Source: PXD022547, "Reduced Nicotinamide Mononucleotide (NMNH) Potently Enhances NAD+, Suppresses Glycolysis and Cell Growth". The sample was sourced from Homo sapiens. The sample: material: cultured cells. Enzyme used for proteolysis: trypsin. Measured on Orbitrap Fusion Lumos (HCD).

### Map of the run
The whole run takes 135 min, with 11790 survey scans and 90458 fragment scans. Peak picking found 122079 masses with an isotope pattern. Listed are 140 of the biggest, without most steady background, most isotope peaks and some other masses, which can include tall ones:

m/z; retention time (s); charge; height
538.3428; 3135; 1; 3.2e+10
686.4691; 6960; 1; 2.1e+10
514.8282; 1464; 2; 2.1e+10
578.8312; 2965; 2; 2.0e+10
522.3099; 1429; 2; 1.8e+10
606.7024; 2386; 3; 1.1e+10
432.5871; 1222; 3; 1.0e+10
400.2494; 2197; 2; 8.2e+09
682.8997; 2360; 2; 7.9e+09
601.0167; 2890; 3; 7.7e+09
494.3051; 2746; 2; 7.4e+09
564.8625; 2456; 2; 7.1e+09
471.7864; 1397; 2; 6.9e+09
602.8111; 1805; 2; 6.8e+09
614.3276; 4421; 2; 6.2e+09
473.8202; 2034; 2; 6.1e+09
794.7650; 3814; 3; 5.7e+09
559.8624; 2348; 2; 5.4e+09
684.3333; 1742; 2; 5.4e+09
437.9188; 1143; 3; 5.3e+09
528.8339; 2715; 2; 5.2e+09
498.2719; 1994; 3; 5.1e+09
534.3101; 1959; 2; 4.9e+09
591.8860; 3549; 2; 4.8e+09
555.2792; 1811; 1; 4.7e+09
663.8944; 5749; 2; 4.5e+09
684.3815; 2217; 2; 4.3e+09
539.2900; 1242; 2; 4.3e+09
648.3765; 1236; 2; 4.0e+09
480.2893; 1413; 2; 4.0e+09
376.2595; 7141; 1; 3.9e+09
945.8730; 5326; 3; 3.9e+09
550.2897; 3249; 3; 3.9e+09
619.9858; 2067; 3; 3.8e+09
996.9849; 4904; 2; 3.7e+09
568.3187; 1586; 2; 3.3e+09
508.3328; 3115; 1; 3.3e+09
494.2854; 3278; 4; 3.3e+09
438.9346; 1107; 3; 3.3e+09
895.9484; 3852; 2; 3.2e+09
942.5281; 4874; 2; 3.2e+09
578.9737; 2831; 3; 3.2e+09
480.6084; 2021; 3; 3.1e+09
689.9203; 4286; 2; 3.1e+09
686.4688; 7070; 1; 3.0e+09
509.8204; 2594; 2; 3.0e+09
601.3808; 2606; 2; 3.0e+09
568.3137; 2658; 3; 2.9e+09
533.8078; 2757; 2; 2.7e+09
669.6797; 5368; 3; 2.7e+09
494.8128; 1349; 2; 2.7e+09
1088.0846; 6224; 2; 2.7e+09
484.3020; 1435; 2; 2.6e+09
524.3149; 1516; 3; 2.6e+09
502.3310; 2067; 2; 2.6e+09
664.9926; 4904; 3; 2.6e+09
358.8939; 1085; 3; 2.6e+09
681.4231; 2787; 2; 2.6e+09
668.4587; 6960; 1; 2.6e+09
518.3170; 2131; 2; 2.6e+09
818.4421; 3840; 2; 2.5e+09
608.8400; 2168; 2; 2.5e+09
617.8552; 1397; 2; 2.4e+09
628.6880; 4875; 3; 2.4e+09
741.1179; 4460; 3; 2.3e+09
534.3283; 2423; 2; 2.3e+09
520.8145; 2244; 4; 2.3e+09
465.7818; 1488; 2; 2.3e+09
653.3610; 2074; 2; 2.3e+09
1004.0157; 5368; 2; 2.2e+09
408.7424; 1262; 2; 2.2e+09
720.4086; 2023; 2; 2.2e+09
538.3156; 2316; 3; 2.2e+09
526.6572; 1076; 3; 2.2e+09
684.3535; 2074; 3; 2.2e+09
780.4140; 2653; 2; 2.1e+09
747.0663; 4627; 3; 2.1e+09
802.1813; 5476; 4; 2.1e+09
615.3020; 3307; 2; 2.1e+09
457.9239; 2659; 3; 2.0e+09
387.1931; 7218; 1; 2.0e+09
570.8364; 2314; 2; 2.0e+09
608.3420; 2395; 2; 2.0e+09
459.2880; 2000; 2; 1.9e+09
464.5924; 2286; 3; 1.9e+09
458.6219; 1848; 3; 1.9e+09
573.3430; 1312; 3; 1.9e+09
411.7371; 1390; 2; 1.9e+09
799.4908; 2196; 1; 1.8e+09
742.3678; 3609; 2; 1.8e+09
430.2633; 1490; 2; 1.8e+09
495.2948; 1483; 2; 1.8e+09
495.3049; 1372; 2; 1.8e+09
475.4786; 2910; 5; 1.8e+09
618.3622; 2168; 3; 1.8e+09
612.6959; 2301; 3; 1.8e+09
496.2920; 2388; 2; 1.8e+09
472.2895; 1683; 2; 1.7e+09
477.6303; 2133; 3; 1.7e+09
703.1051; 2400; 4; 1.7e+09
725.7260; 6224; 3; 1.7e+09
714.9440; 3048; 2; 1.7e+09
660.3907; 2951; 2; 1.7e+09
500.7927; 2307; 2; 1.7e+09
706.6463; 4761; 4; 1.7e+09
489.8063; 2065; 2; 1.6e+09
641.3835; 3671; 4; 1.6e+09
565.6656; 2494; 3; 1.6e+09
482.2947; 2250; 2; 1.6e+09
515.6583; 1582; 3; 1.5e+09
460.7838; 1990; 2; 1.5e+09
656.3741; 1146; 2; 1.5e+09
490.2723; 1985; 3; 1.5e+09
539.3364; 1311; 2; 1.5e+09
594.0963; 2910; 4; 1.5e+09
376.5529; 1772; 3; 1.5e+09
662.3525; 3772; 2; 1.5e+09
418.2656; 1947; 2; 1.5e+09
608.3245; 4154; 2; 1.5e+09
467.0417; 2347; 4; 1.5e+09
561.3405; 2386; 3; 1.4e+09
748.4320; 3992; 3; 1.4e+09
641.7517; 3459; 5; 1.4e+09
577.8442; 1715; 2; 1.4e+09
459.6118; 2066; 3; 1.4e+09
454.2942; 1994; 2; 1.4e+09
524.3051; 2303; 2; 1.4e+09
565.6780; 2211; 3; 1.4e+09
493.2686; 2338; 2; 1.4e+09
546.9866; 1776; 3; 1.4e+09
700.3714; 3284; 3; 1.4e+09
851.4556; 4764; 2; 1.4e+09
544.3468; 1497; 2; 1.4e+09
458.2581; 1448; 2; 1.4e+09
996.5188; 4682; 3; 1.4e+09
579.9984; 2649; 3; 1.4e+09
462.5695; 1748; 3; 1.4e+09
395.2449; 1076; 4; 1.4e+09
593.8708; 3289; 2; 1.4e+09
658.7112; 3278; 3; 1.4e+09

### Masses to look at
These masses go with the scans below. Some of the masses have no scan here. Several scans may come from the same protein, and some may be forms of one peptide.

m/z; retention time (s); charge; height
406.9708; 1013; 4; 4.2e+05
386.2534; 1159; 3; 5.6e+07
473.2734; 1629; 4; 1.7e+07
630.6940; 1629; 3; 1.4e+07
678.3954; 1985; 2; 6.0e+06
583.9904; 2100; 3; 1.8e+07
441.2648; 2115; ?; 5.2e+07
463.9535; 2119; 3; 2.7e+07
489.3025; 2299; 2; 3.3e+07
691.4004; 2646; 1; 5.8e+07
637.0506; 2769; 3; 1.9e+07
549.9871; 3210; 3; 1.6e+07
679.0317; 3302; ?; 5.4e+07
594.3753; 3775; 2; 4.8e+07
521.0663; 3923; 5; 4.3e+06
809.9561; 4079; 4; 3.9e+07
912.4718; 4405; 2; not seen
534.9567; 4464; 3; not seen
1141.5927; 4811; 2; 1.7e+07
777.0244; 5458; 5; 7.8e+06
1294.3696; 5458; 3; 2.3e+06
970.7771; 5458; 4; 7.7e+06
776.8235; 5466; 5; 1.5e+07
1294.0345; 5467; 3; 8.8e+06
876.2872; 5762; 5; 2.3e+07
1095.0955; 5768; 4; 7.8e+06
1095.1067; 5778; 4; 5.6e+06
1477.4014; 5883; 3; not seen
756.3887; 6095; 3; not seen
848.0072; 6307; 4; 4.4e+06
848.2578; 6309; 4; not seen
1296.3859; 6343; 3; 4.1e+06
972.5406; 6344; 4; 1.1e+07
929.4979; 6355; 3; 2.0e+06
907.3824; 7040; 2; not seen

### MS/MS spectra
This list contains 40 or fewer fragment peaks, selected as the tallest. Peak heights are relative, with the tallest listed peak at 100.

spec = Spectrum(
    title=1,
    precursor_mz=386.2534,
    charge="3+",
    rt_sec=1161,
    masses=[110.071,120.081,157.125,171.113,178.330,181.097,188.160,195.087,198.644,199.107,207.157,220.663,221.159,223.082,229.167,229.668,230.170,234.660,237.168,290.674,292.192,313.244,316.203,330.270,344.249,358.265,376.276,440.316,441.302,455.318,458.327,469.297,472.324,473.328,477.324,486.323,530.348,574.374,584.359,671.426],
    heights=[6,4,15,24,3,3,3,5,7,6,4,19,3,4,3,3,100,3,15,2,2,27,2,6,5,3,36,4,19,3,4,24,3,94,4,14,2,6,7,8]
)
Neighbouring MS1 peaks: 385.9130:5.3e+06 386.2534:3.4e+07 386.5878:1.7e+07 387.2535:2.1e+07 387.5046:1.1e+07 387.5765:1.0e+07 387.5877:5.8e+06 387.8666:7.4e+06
Candidate: (tmt)-VGLQGPK(tmt)
Estimated probability: 0.25
Protein: Collagen alpha-1(XX) chain (COL20A1, Q9P218), if the peptide is right
Labelled peaks: 230.170 (tag ion) | 237.168 (y2++) | 358.265 (a2) | 376.276 (y1) | 455.318 (y2-H2O) | 473.328 (y2) | 530.348 (y3)

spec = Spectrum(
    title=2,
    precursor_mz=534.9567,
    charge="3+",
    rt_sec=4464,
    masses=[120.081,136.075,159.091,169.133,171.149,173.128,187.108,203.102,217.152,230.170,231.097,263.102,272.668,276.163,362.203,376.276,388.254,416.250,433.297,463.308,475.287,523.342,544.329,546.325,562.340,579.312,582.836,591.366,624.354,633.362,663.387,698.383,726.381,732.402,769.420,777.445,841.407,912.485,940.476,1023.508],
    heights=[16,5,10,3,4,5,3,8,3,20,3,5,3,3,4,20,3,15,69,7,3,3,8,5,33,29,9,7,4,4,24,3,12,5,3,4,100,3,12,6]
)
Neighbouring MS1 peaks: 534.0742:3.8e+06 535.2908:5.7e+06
Candidate: (tmt)-WYFDVTEGK(tmt)
Estimated probability: 0.99
Protein: Amyloid-beta precursor protein (APP, P05067)
Labelled peaks: 120.081 (Imm-F) | 136.075 (Imm-Y) | 159.091 (Imm-W) | 203.102 (internal-TE-CO) | 217.152 (y2++) | 230.170 (tag ion) | 231.097 (internal-TE) | 263.102 (internal-FD) | 272.668 (y3-H2O++) | 376.276 (y1) | 388.254 (a1) | 416.250 (b1) | 433.297 (y2) | 544.329 (y3-H2O) | 562.340 (y3) | 579.312 (b2) | 663.387 (y4) | 698.383 (a3) | 726.381 (b3) | 841.407 (b4) | 912.485 (a5) | 940.476 (b5) | 1023.508 (b6-H2O)

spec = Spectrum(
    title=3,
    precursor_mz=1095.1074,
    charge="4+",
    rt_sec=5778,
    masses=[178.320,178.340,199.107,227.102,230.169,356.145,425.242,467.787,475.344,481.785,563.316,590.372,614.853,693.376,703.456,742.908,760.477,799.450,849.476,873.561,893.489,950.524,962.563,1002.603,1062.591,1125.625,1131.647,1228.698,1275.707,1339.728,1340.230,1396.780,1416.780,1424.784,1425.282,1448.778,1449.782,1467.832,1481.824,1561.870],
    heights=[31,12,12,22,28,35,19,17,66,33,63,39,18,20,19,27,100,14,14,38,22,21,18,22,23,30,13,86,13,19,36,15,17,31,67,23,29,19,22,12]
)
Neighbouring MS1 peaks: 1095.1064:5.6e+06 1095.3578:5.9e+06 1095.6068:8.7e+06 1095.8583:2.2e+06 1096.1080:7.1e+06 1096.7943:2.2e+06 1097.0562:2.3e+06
Candidate: AGPHK(tmt)EIYPYVIQELRPTLNELGISTPEELGLDK(tmt)V
Estimated probability: 0.99
Protein: Cytochrome c oxidase subunit 5A, mitochondrial (COX5A, P20674)
Labelled peaks: 199.107 (internal-PT) | 227.102 (internal-PE) | 230.169 (tag ion) | 356.145 (internal-PEE) | 425.242 (b6++) | 475.344 (y2) | 481.785 (b7++) | 563.316 (b8++) | 590.372 (y3) | 614.853 (y9++) | 693.376 (b10++) | 703.456 (y4) | 742.908 (b11++) | 760.477 (y5) | 799.450 (b12++) | 849.476 (b6) | 873.561 (y6) | 893.489 (b21+++) | 962.563 (b7) | 1002.603 (y7) | 1062.591 (b16++) | 1125.625 (b8) | 1131.647 (y8) | 1228.698 (y9) | 1339.728 (b21++) | 1340.230 (b21++ M+1) | 1416.780 (y11) | 1424.784 (b23++) | 1425.282 (b23++ M+1)

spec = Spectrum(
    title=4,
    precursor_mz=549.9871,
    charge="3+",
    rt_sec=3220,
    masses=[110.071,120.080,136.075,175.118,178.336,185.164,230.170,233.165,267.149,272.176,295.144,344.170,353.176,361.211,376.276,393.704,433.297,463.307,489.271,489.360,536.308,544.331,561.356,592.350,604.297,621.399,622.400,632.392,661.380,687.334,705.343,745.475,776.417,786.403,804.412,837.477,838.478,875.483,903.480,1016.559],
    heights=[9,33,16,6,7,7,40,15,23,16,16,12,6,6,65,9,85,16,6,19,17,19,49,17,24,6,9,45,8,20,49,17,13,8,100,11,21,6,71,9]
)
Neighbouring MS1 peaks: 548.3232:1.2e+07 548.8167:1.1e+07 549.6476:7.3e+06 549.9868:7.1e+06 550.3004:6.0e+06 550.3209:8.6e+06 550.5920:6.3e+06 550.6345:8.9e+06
Candidate: (tmt)-MQDTVVLAQGK(tmt)
Estimated probability: 0.99
Protein: Liprin-beta-1 (PPFIBP1, Q86W92)
Labelled peaks: 230.170 (tag ion) | 361.211 (b1) | 376.276 (y1) | 433.297 (y2) | 489.271 (b2) | 544.331 (y3-NH3) | 561.356 (y3) | 604.297 (b3) | 632.392 (y4) | 687.334 (b4-H2O) | 705.343 (b4) | 745.475 (y5) | 776.417 (a5) | 786.403 (b5-H2O) | 804.412 (b5) | 875.483 (a6) | 903.480 (b6) | 1016.559 (b7)

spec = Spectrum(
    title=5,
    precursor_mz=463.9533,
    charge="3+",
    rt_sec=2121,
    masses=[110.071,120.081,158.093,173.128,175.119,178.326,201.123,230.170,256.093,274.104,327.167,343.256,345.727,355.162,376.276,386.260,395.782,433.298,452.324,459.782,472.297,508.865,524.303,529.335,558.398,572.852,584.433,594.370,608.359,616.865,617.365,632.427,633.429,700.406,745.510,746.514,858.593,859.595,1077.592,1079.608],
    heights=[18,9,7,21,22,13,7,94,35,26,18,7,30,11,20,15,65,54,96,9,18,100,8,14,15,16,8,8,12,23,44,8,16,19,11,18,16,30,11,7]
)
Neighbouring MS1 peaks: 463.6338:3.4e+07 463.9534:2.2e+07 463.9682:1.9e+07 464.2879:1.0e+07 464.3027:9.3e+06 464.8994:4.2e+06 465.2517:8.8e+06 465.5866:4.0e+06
Candidate: (tmt)-IELDK(tmt)SAR
Estimated probability: 0.99
Protein: Histone deacetylase complex subunit SAP30 (SAP30, O75446)
Labelled peaks: 158.093 (y1-NH3) | 175.119 (y1) | 230.170 (tag ion) | 343.256 (b1) | 345.727 (y4++) | 459.782 (y6++) | 472.297 (b2) | 524.303 (y7++) | 529.335 (b5++) | 572.852 (b6++) | 700.406 (b4)

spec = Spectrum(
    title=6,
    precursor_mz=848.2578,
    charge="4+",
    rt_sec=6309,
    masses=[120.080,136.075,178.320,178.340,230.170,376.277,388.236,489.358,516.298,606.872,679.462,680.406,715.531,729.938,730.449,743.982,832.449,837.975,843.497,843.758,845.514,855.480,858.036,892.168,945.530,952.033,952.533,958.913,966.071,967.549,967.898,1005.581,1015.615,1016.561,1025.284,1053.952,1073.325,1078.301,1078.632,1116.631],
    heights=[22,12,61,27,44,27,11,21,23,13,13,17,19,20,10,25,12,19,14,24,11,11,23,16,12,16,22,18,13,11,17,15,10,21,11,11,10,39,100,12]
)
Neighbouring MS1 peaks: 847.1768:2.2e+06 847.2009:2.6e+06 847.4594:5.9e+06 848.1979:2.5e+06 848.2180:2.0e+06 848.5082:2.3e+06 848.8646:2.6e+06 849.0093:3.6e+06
Candidate: (tmt)-SAQPIEK(tmt)FVTDIDELGK(tmt)DLLLK(tmt) picked at isotope +1
Estimated probability: 0.99
Protein: Cyclin-dependent kinase 6 (CDK6, Q00534)
Labelled peaks: 120.080 (Imm-F) | 230.170 (tag ion) | 376.277 (y1) | 388.236 (b2) | 489.358 (y2) | 516.298 (b3) | 606.872 (b7++) | 679.462 (y8++) | 680.406 (b8++) | 715.531 (y4) | 729.938 (b9++) | 743.982 (y9++) | 837.975 (b11++) | 843.497 (parent-H2O++++) | 843.758 (parent-NH3++++) | 845.514 (y16+++) | 855.480 (b6) | 858.036 (y11++) | 892.168 (b18+++) | 952.033 (b13++) | 952.533 (b13++ M+1) | 966.071 (y13++) | 967.549 (b20+++) | 1015.615 (y14++) | 1016.561 (b14++)

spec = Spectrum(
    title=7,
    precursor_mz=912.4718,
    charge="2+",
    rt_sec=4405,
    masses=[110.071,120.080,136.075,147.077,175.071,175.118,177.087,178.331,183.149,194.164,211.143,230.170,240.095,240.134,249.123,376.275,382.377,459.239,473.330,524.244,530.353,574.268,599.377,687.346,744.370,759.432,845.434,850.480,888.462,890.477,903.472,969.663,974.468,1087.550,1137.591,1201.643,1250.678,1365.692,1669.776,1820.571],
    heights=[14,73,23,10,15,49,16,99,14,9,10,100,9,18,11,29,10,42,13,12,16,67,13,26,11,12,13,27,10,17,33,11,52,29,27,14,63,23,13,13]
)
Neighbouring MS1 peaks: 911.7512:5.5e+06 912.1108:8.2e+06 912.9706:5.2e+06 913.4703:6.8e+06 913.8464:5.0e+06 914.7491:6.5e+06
Candidate: (tmt)-GGDDLGTEIANTLYR
Estimated probability: 0.99
Protein: Exosome complex component RRP42 (EXOSC7, Q15024)
Labelled peaks: 136.075 (Imm-Y) | 175.118 (y1) | 230.170 (tag ion) | 459.239 (b3) | 574.268 (b4) | 687.346 (b5) | 744.370 (b6) | 845.434 (b7) | 850.480 (y7) | 903.472 (parent-H2O++) | 974.468 (b8) | 1087.550 (b9) | 1137.591 (y10) | 1250.678 (y11) | 1365.692 (y12)

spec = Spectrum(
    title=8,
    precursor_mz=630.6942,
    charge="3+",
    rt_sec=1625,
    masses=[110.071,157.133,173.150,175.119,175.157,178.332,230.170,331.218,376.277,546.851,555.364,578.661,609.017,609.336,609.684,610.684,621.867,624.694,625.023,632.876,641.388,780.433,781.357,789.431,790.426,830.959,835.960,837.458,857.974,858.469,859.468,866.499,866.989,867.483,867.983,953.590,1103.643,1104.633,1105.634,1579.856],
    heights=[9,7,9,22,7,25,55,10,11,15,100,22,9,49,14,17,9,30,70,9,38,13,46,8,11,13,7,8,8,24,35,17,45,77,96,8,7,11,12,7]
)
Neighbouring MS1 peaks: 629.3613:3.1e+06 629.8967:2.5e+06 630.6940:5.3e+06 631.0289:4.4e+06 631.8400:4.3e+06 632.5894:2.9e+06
Candidate: (tmt)-TYDGDGYK(tmt)K(tmt)R
Estimated probability: 0.90
Protein: Diphosphoinositol polyphosphate phosphohydrolase 1 (NUDT3, O95989)
Labelled peaks: 175.119 (y1) | 230.170 (tag ion) | 331.218 (b1) | 546.851 (y5-NH3++) | 555.364 (y5++) | 624.694 (parent-H2O+++) | 625.023 (parent-NH3+++) | 632.876 (y7-NH3++) | 641.388 (y7++) | 780.433 (y9++) | 781.357 (b5)

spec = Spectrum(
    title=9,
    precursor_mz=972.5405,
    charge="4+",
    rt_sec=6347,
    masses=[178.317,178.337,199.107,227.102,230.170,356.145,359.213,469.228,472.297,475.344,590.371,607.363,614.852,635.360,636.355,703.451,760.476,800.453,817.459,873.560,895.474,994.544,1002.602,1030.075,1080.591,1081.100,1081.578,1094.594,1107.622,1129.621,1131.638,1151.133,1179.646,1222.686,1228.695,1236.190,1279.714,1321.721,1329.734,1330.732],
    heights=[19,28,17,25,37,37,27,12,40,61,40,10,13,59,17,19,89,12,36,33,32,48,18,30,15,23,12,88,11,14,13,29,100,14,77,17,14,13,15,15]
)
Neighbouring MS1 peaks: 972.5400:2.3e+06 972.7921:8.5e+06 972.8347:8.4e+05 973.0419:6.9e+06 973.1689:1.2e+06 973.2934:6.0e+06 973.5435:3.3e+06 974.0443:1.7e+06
Against scan 3, the neutral mass is about 490.27 Da lighter. Recurring here: that scan's y3, y4, y5, y6, y7, y8, y9 and y9++. Moved by the same mass, divided by the ion's charge: that scan's b6 to 359.213 (b1 here), b7 to 472.297 (b2 here), b8 to 635.360 (b3 here), b16++ to 817.459 (b11++ here), b21++ to 1094.594 (b16++ here).
Candidate: (tmt)-EIYPYVIQELRPTLNELGISTPEELGLDK(tmt)V
Estimated probability: 0.99
Protein: Cytochrome c oxidase subunit 5A, mitochondrial (COX5A, P20674)
Labelled peaks: 199.107 (internal-PT) | 227.102 (internal-PE) | 230.170 (tag ion) | 356.145 (internal-PEE) | 359.213 (b1) | 469.228 (internal-PEEL) | 472.297 (b2) | 475.344 (y2) | 590.371 (y3) | 607.363 (a3) | 614.852 (y9++) | 635.360 (b3) | 703.451 (y4) | 760.476 (y5) | 817.459 (b11++) | 873.560 (y6) | 895.474 (b5) | 994.544 (b6) | 1002.602 (y7) | 1030.075 (b15++) | 1094.594 (b16++) | 1107.622 (b7) | 1131.638 (y8) | 1151.133 (b17++) | 1179.646 (b18++) | 1228.695 (y9) | 1236.190 (b19++) | 1279.714 (b20++) | 1321.721 (b21-NH3++) | 1329.734 (y10) | 1330.732 (y10 M+1)

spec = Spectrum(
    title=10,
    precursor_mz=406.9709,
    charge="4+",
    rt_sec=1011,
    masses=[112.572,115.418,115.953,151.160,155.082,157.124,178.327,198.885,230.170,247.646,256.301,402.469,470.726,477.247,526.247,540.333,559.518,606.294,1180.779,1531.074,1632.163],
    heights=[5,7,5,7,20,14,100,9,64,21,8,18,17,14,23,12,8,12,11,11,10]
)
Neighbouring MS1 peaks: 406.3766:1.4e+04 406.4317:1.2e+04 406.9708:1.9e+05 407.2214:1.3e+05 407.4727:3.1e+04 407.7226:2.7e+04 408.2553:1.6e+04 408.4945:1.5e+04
Candidate: no confident match

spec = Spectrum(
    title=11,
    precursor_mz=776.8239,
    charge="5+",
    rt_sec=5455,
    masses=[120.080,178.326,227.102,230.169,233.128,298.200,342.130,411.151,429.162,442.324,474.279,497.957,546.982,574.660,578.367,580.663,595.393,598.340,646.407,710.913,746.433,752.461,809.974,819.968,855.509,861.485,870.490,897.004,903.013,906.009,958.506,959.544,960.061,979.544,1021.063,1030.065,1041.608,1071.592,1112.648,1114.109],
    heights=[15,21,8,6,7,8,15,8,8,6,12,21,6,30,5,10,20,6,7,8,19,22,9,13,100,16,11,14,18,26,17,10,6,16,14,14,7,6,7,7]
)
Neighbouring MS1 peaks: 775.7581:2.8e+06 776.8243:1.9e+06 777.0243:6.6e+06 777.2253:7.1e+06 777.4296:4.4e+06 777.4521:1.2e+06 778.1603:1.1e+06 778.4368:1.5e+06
Candidate: (tmt)-LVPK(tmt)HEEEAFTAFTPAPEDSLASVPYPPLLR
Estimated probability: 0.90
Protein: Small ribosomal subunit protein mS34 (MRPS34, P82930)
Labelled peaks: 120.080 (Imm-F) | 227.102 (internal-PE) | 230.169 (tag ion) | 298.200 (y5++) | 342.130 (internal-PED) | 429.162 (internal-PEDS) | 442.324 (b2) | 474.279 (b8+++) | 497.957 (b9+++) | 546.982 (b10+++) | 578.367 (y5-NH3) | 580.663 (b11+++) | 595.393 (y5) | 710.913 (b8++) | 746.433 (b9++) | 819.968 (b10++) | 855.509 (y7) | 861.485 (b11-H2O++) | 870.490 (b11++) | 897.004 (b12-H2O++) | 906.009 (b12++) | 979.544 (b13++) | 1021.063 (b14-H2O++) | 1030.065 (b14++) | 1041.608 (y9) | 1112.648 (y10) | 1114.109 (b16++)

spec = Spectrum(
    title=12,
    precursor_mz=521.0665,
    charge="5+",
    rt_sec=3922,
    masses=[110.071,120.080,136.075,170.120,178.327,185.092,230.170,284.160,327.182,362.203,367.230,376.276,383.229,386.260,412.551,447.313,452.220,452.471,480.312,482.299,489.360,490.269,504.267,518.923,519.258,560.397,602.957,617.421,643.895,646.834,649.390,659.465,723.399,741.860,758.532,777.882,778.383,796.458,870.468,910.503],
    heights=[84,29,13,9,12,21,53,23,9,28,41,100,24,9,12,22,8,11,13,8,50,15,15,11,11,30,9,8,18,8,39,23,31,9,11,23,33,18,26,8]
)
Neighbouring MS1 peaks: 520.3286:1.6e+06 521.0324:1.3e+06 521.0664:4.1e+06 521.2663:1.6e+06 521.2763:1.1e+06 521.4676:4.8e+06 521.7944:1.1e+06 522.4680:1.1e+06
Candidate: (tmt)-HLQDFHLN(deam)GFDHNFC(cam)LK(tmt)
Estimated probability: 0.95
Protein: Galactose mutarotase (GALM, Q96C23)
Labelled peaks: 110.071 (Imm-H) | 120.080 (Imm-F) | 230.170 (tag ion) | 362.203 (b4++) | 367.230 (b1) | 376.276 (y1) | 412.551 (b8+++) | 480.312 (b2) | 489.360 (y2) | 504.267 (b6++) | 518.923 (b11+++) | 519.258 (b11+++ M+1) | 646.834 (b9++) | 649.390 (y3) | 723.399 (b4) | 777.882 (b11++) | 778.383 (b11++ M+1) | 796.458 (y4) | 870.468 (b5) | 910.503 (y5)

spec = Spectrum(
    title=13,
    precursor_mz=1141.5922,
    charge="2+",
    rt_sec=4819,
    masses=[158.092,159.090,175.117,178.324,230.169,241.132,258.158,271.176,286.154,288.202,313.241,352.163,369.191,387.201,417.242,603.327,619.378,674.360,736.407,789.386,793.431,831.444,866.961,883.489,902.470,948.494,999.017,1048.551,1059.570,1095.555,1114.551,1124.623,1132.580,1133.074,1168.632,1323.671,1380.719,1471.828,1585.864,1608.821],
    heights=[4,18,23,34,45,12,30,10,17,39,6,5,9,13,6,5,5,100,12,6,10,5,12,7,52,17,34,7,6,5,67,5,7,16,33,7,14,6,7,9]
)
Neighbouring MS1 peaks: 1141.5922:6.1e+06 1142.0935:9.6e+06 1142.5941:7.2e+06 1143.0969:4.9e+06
Candidate: WVTYFNK(tmt)PDIDAWELR
Estimated probability: 0.99
Protein: Cytochrome c oxidase subunit 5A, mitochondrial (COX5A, P20674)
Labelled peaks: 158.092 (y1-NH3) | 159.090 (Imm-W) | 175.117 (y1) | 230.169 (tag ion) | 258.158 (a2) | 271.176 (y2-NH3) | 286.154 (b2) | 288.202 (y2) | 369.191 (b3-H2O) | 387.201 (b3) | 417.242 (y3) | 603.327 (y4) | 619.378 (internal-FNK(tmt)) | 674.360 (y5) | 736.407 (y10++) | 789.386 (y6) | 793.431 (y11++) | 866.961 (y12++) | 902.470 (y7) | 948.494 (y13++) | 999.017 (y14++) | 1048.551 (y15++) | 1114.551 (y9) | 1132.580 (parent-H2O++) | 1133.074 (parent-NH3++) | 1168.632 (b7) | 1380.719 (b9) | 1608.821 (b11)

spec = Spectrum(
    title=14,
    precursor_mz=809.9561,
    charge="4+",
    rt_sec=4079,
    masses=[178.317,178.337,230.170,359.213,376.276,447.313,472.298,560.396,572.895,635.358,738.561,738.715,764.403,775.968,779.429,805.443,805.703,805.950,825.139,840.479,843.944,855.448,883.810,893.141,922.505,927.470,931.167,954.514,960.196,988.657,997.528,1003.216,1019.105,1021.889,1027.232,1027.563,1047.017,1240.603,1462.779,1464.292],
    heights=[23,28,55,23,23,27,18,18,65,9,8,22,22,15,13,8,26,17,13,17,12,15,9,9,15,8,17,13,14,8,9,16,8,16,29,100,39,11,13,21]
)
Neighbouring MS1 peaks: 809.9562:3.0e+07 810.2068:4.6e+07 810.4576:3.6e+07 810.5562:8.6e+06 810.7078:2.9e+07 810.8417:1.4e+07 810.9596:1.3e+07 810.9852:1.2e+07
Candidate: (tmt)-ELYEYC(cam)IK(tmt)EGYADK(tmt)NLIAK(tmt)
Estimated probability: 0.99
Protein: Protein BUD31 homolog (BUD31, P41223)
Labelled peaks: 230.170 (tag ion) | 359.213 (b1) | 376.276 (y1) | 447.313 (y2) | 472.298 (b2) | 560.396 (y3) | 572.895 (y6++) | 635.358 (b3) | 764.403 (b4) | 775.968 (y10++) | 779.429 (b8++) | 805.443 (parent-H2O++++) | 805.703 (parent-NH3++++) | 805.950 (parent-NH3++++ M+1) | 825.139 (y15+++) | 840.479 (y11++) | 843.944 (b9++) | 855.448 (b15+++) | 893.141 (b16+++) | 922.505 (y17+++) | 927.470 (b5) | 954.514 (b18+++) | 960.196 (y18+++) | 1019.105 (y12++) | 1047.017 (b13++)

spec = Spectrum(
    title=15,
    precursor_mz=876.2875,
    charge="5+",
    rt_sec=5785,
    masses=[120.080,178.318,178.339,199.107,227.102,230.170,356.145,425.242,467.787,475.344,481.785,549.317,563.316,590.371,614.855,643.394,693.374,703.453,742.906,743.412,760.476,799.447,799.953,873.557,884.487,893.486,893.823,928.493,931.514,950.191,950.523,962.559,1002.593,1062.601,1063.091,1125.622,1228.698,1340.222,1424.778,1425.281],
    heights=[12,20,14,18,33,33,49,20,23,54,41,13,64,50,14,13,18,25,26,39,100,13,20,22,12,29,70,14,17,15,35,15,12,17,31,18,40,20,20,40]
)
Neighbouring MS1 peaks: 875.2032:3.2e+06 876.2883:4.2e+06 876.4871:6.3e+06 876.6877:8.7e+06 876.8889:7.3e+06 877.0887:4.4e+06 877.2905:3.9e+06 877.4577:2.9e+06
The same neutral mass as scan 3, at another charge and at about the same time. Recurring here: that scan's y2, y3, y4, y5, y6, y7, y9 and y9++.
Candidate: AGPHK(tmt)EIYPYVIQELRPTLNELGISTPEELGLDK(tmt)V
Estimated probability: 0.90
Protein: Cytochrome c oxidase subunit 5A, mitochondrial (COX5A, P20674)
Labelled peaks: 199.107 (internal-PT) | 227.102 (internal-PE) | 230.170 (tag ion) | 356.145 (internal-PEE) | 425.242 (b6++) | 475.344 (y2) | 481.785 (b7++) | 563.316 (b8++) | 590.371 (y3) | 614.855 (y9++) | 643.394 (internal-GLDK(tmt)) | 693.374 (b10++) | 703.453 (y4) | 742.906 (b11++) | 743.412 (b11++ M+1) | 760.476 (y5) | 799.447 (b12++) | 799.953 (b12++ M+1) | 873.557 (y6) | 893.486 (b21+++) | 893.823 (b21+++ M+1) | 950.191 (b23+++) | 950.523 (b23+++ M+1) | 962.559 (b7) | 1002.593 (y7) | 1062.601 (b16++) | 1125.622 (b8) | 1228.698 (y9) | 1424.778 (b23++) | 1425.281 (b23++ M+1)

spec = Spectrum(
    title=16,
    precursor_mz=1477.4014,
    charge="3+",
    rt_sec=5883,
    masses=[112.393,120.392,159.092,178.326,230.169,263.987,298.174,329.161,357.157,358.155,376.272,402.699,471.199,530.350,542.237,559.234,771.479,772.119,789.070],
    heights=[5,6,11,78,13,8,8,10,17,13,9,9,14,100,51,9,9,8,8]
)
Candidate: not identified

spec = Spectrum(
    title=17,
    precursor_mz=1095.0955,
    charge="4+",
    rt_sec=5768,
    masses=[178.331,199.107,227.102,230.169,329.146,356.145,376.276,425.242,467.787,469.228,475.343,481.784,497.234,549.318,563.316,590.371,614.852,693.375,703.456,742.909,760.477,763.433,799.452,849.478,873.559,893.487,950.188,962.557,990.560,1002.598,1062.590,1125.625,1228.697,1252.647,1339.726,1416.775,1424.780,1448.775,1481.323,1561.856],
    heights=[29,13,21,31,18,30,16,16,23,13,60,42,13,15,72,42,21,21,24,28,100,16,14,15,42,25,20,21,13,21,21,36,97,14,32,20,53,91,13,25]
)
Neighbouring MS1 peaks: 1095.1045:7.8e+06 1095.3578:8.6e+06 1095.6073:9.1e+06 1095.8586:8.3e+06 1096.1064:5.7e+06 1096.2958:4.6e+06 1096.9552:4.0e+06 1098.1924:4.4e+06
Same precursor as scan 3 and at about the same time. Recurring here: scan 3's y3, y4, y5, y6, y7, y9, y9++ and y11.
Candidate: AGPHK(tmt)EIYPYVIQELRPTLNELGISTPEELGLDK(tmt)V
Estimated probability: 0.90
Protein: Cytochrome c oxidase subunit 5A, mitochondrial (COX5A, P20674)
Labelled peaks: 199.107 (internal-PT) | 227.102 (internal-PE) | 230.169 (tag ion) | 356.145 (internal-PEE) | 425.242 (b6++) | 469.228 (internal-PEEL) | 475.343 (y2) | 481.784 (b7++) | 563.316 (b8++) | 590.371 (y3) | 614.852 (y9++) | 693.375 (b10++) | 703.456 (y4) | 742.909 (b11++) | 760.477 (y5) | 799.452 (b12++) | 849.478 (b6) | 873.559 (y6) | 893.487 (b21+++) | 950.188 (b23+++) | 962.557 (b7) | 1002.598 (y7) | 1062.590 (b16++) | 1125.625 (b8) | 1228.697 (y9) | 1339.726 (b21++) | 1416.775 (y11) | 1424.780 (b23++) | 1481.323 (b24++)

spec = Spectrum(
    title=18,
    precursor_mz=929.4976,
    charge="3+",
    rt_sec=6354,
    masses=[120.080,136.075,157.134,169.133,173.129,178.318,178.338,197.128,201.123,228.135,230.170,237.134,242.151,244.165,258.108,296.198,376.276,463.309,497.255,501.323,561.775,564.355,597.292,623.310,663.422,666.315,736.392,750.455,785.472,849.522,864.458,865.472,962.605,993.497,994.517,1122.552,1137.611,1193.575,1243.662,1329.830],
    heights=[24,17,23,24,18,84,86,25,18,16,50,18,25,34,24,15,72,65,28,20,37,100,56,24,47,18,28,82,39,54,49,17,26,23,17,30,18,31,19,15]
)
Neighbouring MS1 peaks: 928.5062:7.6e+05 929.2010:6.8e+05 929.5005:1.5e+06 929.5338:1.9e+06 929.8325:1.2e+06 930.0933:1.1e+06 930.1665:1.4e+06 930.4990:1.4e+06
Candidate: HVVDATLQEEAC(cam)SLASLLVSVTSK(tmt)
Estimated probability: 0.99
Protein: Exosome complex component RRP42 (EXOSC7, Q15024)
Labelled peaks: 173.129 (internal-SL-CO) | 201.123 (internal-SL) | 230.170 (tag ion) | 237.134 (b2) | 242.151 (internal-LQ) | 258.108 (internal-QE) | 376.276 (y1) | 463.309 (y2) | 497.255 (b9++) | 561.775 (b10++) | 564.355 (y3) | 597.292 (b11++) | 623.310 (b6) | 663.422 (y4) | 736.392 (b7) | 750.455 (y5) | 849.522 (y6) | 864.458 (b8) | 962.605 (y7) | 993.497 (b9) | 1122.552 (b10) | 1193.575 (b11) | 1329.830 (y11-NH3)

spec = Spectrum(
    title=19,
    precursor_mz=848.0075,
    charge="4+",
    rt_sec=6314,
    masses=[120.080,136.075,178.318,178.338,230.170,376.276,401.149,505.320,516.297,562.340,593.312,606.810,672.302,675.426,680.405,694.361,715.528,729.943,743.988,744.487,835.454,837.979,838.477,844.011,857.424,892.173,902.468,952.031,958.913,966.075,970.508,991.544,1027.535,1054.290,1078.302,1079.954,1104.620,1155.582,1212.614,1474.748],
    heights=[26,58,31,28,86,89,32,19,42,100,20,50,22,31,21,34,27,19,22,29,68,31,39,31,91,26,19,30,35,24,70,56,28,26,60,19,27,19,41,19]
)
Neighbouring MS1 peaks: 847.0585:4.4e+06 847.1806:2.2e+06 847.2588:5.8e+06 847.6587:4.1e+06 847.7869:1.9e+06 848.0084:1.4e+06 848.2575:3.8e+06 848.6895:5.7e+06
Candidate: (tmt)-SAQPIEK(tmt)FVTDIDELGK(tmt)DLLLK(tmt)
Estimated probability: 0.90
Protein: Cyclin-dependent kinase 6 (CDK6, Q00534)
Labelled peaks: 120.080 (Imm-F) | 230.170 (tag ion) | 376.276 (y1) | 516.297 (b3) | 680.405 (b8++) | 715.528 (y4) | 729.943 (b9++) | 743.988 (y9++) | 744.487 (y9++ M+1) | 837.979 (b11++) | 838.477 (b11++ M+1) | 892.173 (b18+++) | 952.031 (b13++) | 966.075 (y13++)

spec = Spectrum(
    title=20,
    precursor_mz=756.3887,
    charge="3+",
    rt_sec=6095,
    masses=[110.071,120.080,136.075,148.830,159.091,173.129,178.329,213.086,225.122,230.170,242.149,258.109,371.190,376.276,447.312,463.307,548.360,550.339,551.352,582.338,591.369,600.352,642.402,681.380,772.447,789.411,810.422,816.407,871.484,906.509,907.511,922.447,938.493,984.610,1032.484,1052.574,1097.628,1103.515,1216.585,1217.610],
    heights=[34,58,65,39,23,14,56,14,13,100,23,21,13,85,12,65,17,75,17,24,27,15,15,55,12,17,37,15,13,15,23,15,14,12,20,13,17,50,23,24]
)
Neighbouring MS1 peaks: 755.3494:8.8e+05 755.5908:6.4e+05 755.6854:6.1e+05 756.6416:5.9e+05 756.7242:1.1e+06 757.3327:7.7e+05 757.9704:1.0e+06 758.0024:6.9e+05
Candidate: YFNVHELEALLQEMSSK(tmt)
Estimated probability: 0.99
Protein: Transport and Golgi organization protein 1 homolog (MIA3, Q5JRA6)
Labelled peaks: 110.071 (Imm-H) | 120.080 (Imm-F) | 136.075 (Imm-Y) | 230.170 (tag ion) | 242.149 (internal-LQ) | 258.109 (internal-QE) | 371.190 (internal-LQE) | 376.276 (y1) | 463.307 (y2) | 550.339 (y3) | 681.380 (y4) | 810.422 (y5) | 1032.484 (b8) | 1103.515 (b9)

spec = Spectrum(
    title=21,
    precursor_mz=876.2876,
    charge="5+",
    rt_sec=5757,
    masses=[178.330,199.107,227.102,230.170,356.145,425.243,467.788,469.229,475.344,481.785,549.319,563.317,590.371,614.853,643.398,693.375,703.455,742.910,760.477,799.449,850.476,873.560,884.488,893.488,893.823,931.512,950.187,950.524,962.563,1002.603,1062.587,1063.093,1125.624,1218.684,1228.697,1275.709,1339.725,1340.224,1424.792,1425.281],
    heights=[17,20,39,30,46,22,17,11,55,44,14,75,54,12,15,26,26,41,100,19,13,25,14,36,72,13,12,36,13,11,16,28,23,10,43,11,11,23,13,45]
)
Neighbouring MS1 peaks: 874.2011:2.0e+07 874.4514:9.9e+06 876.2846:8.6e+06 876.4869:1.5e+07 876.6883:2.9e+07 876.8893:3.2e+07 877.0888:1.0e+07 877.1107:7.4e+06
Same precursor as scan 15 and at about the same time. Recurring here: that scan's y2, y3, y4, y5, y6, y7, y9 and y9++.
Candidate: AGPHK(tmt)EIYPYVIQELRPTLNELGISTPEELGLDK(tmt)V
Estimated probability: 0.90
Protein: Cytochrome c oxidase subunit 5A, mitochondrial (COX5A, P20674)
Labelled peaks: 199.107 (internal-PT) | 227.102 (internal-PE) | 230.170 (tag ion) | 356.145 (internal-PEE) | 425.243 (b6++) | 469.229 (internal-PEEL) | 475.344 (y2) | 481.785 (b7++) | 563.317 (b8++) | 590.371 (y3) | 614.853 (y9++) | 643.398 (internal-GLDK(tmt)) | 693.375 (b10++) | 703.455 (y4) | 742.910 (b11++) | 760.477 (y5) | 799.449 (b12++) | 873.560 (y6) | 893.488 (b21+++) | 893.823 (b21+++ M+1) | 950.187 (b23+++) | 950.524 (b23+++ M+1) | 962.563 (b7) | 1002.603 (y7) | 1062.587 (b16++) | 1063.093 (b16++ M+1) | 1125.624 (b8) | 1228.697 (y9) | 1339.725 (b21++) | 1340.224 (b21++ M+1) | 1424.792 (b23++)

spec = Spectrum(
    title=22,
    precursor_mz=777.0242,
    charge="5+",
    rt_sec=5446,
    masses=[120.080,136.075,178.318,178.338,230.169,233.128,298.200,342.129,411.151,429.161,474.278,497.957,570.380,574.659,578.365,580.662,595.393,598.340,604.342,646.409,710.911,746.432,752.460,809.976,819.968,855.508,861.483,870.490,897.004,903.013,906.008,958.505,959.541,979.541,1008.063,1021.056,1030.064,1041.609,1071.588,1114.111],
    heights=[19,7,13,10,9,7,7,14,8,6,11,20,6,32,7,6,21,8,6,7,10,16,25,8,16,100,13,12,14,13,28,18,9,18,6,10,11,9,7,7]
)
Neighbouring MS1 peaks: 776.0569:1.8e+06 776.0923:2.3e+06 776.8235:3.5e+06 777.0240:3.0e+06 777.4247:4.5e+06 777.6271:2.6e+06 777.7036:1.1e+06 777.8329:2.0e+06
Candidate: (tmt)-LVPK(tmt)HEEEAFTAFTPAPEDSLASVPYPPLLR picked at isotope +1
Estimated probability: 0.90
Protein: Small ribosomal subunit protein mS34 (MRPS34, P82930)
Labelled peaks: 120.080 (Imm-F) | 136.075 (Imm-Y) | 230.169 (tag ion) | 298.200 (y5++) | 342.129 (internal-PED) | 429.161 (internal-PEDS) | 474.278 (b8+++) | 497.957 (b9+++) | 578.365 (y5-NH3) | 580.662 (b11+++) | 595.393 (y5) | 604.342 (b12+++) | 710.911 (b8++) | 746.432 (b9++) | 819.968 (b10++) | 855.508 (y7) | 861.483 (b11-H2O++) | 870.490 (b11++) | 897.004 (b12-H2O++) | 906.008 (b12++) | 979.541 (b13++) | 1021.056 (b14-H2O++) | 1030.064 (b14++) | 1041.609 (y9) | 1114.111 (b16++)

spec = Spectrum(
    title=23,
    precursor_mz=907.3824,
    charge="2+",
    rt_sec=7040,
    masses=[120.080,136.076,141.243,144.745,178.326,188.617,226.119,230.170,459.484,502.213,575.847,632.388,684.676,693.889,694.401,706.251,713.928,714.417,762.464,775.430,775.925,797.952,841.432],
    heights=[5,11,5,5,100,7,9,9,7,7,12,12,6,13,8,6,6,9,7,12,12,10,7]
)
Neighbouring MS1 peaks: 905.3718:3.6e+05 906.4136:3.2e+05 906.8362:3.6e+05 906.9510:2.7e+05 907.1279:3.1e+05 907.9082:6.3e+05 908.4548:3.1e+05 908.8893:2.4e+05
Candidate: none found

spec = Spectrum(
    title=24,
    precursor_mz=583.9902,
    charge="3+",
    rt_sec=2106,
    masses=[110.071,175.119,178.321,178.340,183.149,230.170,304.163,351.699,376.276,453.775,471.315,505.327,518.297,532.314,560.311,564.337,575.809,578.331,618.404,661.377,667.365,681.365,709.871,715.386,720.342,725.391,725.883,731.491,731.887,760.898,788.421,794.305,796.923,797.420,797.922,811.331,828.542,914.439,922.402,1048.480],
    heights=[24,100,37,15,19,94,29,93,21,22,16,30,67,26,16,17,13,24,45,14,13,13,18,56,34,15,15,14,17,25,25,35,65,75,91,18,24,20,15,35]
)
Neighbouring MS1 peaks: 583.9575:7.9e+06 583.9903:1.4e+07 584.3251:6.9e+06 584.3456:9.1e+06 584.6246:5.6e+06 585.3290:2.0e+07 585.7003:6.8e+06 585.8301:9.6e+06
Candidate: (tmt)-AGLEDEC(cam)K(tmt)TLR
Estimated probability: 0.99
Protein: Transport and Golgi organization protein 1 homolog (MIA3, Q5JRA6)
Labelled peaks: 175.119 (y1) | 230.170 (tag ion) | 453.775 (y5++) | 471.315 (b3) | 518.297 (y6++) | 575.809 (y7++) | 681.365 (b8++) | 715.386 (b5) | 725.391 (y10++) | 731.887 (b9++) | 788.421 (b10++)

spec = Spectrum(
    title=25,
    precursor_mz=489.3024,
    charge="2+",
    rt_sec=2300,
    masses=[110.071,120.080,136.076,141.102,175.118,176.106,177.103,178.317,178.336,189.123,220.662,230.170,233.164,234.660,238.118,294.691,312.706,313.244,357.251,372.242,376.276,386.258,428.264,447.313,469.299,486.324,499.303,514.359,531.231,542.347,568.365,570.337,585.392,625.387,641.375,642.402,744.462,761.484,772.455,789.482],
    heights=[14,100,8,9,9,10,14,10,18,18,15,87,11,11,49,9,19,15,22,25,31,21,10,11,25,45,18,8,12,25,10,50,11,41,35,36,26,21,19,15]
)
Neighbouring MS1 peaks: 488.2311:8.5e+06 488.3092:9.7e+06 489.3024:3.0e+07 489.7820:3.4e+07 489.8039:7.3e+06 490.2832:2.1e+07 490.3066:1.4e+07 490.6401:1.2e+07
Candidate: QK(tmt)VGFLG
Estimated probability: 0.95
Protein: Exosome complex component RRP42 (EXOSC7, Q15024)
Labelled peaks: 120.080 (Imm-F) | 189.123 (y2) | 230.170 (tag ion) | 312.706 (b4-H2O++) | 469.299 (b2-NH3) | 486.324 (b2) | 568.365 (b3-NH3) | 585.392 (b3) | 625.387 (b4-NH3) | 761.484 (a5) | 772.455 (b5-NH3) | 789.482 (b5)

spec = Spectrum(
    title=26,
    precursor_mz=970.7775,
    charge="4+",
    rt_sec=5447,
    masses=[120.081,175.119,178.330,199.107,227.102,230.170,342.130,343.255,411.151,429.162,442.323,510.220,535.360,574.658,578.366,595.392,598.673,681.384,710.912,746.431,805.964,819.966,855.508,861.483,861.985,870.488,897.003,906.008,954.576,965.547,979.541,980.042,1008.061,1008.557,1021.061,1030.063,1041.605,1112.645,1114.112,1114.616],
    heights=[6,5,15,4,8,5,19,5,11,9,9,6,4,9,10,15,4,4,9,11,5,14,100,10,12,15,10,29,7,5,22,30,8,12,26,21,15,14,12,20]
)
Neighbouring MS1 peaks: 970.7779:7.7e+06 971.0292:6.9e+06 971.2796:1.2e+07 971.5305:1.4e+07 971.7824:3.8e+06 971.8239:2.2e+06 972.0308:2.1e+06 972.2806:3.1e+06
Same neutral mass as scan 11, at another charge and at about the same time. Shared peaks include scan 11's b12++, b13++, b14++, b16++, y5, y7, y9 and y10.
Candidate: (tmt)-LVPK(tmt)HEEEAFTAFTPAPEDSLASVPYPPLLR
Estimated probability: 0.99
Protein: Small ribosomal subunit protein mS34 (MRPS34, P82930)
Labelled peaks: 120.081 (Imm-F) | 175.119 (y1) | 199.107 (internal-TP) | 227.102 (internal-PE) | 230.170 (tag ion) | 342.130 (internal-PED) | 343.255 (b1) | 429.162 (internal-PEDS) | 442.323 (b2) | 510.220 (internal-PAPED) | 578.366 (y5-NH3) | 595.392 (y5) | 710.912 (b8++) | 746.431 (b9++) | 819.966 (b10++) | 855.508 (y7) | 861.483 (b11-H2O++) | 861.985 (b11-H2O++ M+1) | 870.488 (b11++) | 897.003 (b12-H2O++) | 906.008 (b12++) | 954.576 (y8) | 979.541 (b13++) | 980.042 (b13++ M+1) | 1021.061 (b14-H2O++) | 1030.063 (b14++) | 1041.605 (y9) | 1112.645 (y10) | 1114.112 (b16++) | 1114.616 (b16++ M+1)

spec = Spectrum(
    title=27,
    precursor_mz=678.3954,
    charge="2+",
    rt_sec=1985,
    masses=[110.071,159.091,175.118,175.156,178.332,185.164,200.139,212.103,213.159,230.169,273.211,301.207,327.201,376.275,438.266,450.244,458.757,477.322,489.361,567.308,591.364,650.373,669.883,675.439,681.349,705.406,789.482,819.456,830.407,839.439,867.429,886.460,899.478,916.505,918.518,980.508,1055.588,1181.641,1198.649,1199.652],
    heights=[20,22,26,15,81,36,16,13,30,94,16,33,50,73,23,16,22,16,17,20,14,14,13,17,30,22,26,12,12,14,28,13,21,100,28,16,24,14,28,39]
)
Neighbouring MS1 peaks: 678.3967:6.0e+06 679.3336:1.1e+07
Candidate: (tmt)-AHENWLK(tmt)
Estimated probability: 0.99
Protein: Transport and Golgi organization protein 1 homolog (MIA3, Q5JRA6)
Labelled peaks: 110.071 (Imm-H) | 159.091 (Imm-W) | 230.169 (tag ion) | 273.211 (a1) | 301.207 (b1) | 376.275 (y1) | 438.266 (b2) | 489.361 (y2) | 567.308 (b3) | 669.883 (parent-NH3++) | 675.439 (y3) | 681.349 (b4) | 789.482 (y4) | 839.439 (a5) | 867.429 (b5) | 918.518 (y5) | 980.508 (b6) | 1055.588 (y6)

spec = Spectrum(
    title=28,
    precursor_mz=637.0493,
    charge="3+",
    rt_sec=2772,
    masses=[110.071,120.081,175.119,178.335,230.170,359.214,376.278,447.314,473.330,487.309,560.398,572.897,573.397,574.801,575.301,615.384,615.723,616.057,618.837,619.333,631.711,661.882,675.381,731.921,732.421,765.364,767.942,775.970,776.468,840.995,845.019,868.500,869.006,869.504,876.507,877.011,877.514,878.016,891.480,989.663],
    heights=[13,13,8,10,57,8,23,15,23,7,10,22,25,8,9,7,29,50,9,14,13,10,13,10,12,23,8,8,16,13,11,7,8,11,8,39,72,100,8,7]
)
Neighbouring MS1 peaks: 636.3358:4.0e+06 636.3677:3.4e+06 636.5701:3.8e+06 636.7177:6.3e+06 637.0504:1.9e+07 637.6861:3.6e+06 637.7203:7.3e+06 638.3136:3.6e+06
Compared with scan 14, this peptide measures about 1327.67 Da lighter. The peaks in common include scan 14's b1, y1, y2, y3, y6++ and y10++.
Candidate: (tmt)-EGYADK(tmt)NLIAK(tmt)
Estimated probability: 0.99
Protein: Protein BUD31 homolog (BUD31, P41223)
Labelled peaks: 230.170 (tag ion) | 359.214 (b1) | 376.278 (y1) | 447.314 (y2) | 560.398 (y3) | 572.897 (y6++) | 573.397 (y6++ M+1) | 618.837 (b7++) | 675.381 (b8++) | 731.921 (b9++) | 732.421 (b9++ M+1) | 765.364 (b5) | 775.970 (y10++)

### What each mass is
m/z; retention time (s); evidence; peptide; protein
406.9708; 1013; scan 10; unknown; -
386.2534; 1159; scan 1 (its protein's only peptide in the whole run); (tmt)-VGLQGPK(tmt) (only a guess); COL20A1, if the peptide is right (rests on one peptide)
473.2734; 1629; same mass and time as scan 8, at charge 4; (tmt)-TYDGDGYK(tmt)K(tmt)R; NUDT3
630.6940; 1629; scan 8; (tmt)-TYDGDGYK(tmt)K(tmt)R; NUDT3
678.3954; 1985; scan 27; (tmt)-AHENWLK(tmt); MIA3
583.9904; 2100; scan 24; (tmt)-AGLEDEC(cam)K(tmt)TLR; MIA3
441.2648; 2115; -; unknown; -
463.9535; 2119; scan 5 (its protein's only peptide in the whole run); (tmt)-IELDK(tmt)SAR; SAP30 (rests on one peptide)
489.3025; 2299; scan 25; QK(tmt)VGFLG; EXOSC7
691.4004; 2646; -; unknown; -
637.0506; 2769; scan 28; (tmt)-EGYADK(tmt)NLIAK(tmt); BUD31
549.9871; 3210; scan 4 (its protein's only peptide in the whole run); (tmt)-MQDTVVLAQGK(tmt); PPFIBP1 (rests on one peptide)
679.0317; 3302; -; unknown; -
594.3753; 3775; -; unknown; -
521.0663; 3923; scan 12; (tmt)-HLQDFHLN(deam)GFDHNFC(cam)LK(tmt); GALM
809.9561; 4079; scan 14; (tmt)-ELYEYC(cam)IK(tmt)EGYADK(tmt)NLIAK(tmt); BUD31
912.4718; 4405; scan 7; (tmt)-GGDDLGTEIANTLYR; EXOSC7
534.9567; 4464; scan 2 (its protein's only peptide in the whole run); (tmt)-WYFDVTEGK(tmt); APP (rests on one peptide)
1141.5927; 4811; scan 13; WVTYFNK(tmt)PDIDAWELR; COX5A
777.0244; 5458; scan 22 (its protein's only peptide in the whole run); (tmt)-LVPK(tmt)HEEEAFTAFTPAPEDSLASVPYPPLLR picked at isotope +1; MRPS34 (rests on one peptide)
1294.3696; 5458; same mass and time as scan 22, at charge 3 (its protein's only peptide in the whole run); (tmt)-LVPK(tmt)HEEEAFTAFTPAPEDSLASVPYPPLLR picked at isotope +1; MRPS34 (rests on one peptide)
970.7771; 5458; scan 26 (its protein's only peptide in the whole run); (tmt)-LVPK(tmt)HEEEAFTAFTPAPEDSLASVPYPPLLR; MRPS34 (rests on one peptide)
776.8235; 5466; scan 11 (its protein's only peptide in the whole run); (tmt)-LVPK(tmt)HEEEAFTAFTPAPEDSLASVPYPPLLR; MRPS34 (rests on one peptide)
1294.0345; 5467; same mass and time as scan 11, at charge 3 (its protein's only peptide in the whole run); (tmt)-LVPK(tmt)HEEEAFTAFTPAPEDSLASVPYPPLLR; MRPS34 (rests on one peptide)
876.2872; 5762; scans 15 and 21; AGPHK(tmt)EIYPYVIQELRPTLNELGISTPEELGLDK(tmt)V; COX5A
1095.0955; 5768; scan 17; AGPHK(tmt)EIYPYVIQELRPTLNELGISTPEELGLDK(tmt)V; COX5A
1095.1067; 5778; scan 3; AGPHK(tmt)EIYPYVIQELRPTLNELGISTPEELGLDK(tmt)V; COX5A
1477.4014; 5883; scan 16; unknown; -
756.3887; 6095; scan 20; YFNVHELEALLQEMSSK(tmt); MIA3
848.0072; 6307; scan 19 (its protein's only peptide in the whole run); (tmt)-SAQPIEK(tmt)FVTDIDELGK(tmt)DLLLK(tmt); CDK6 (rests on one peptide)
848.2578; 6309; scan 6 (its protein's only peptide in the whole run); (tmt)-SAQPIEK(tmt)FVTDIDELGK(tmt)DLLLK(tmt) picked at isotope +1; CDK6 (rests on one peptide)
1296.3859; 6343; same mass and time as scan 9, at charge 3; (tmt)-EIYPYVIQELRPTLNELGISTPEELGLDK(tmt)V; COX5A
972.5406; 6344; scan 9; (tmt)-EIYPYVIQELRPTLNELGISTPEELGLDK(tmt)V; COX5A
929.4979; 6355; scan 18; HVVDATLQEEAC(cam)SLASLLVSVTSK(tmt); EXOSC7
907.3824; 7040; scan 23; unknown; -

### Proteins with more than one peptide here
- Scans 3, 9, 13, 15, 17 and 21: 3 peptides of Cytochrome c oxidase subunit 5A, mitochondrial (COX5A, P20674). These scans cover residues 56-71 and 116-150 of its 150 residues.
- Scans 7, 18 and 25: 3 peptides of Exosome complex component RRP42 (EXOSC7, Q15024). These scans cover residues 97-111, 210-233 and 285-291 of its 291 residues.
- Scans 14 and 28: 2 peptides of Protein BUD31 homolog (BUD31, P41223). These scans cover residues 73-91 of its 144 residues.
- Scans 20, 24 and 27: 3 peptides of Transport and Golgi organization protein 1 homolog (MIA3, Q5JRA6). These scans cover residues 942-958, 1507-1517 and 1598-1604 of its 1907 residues.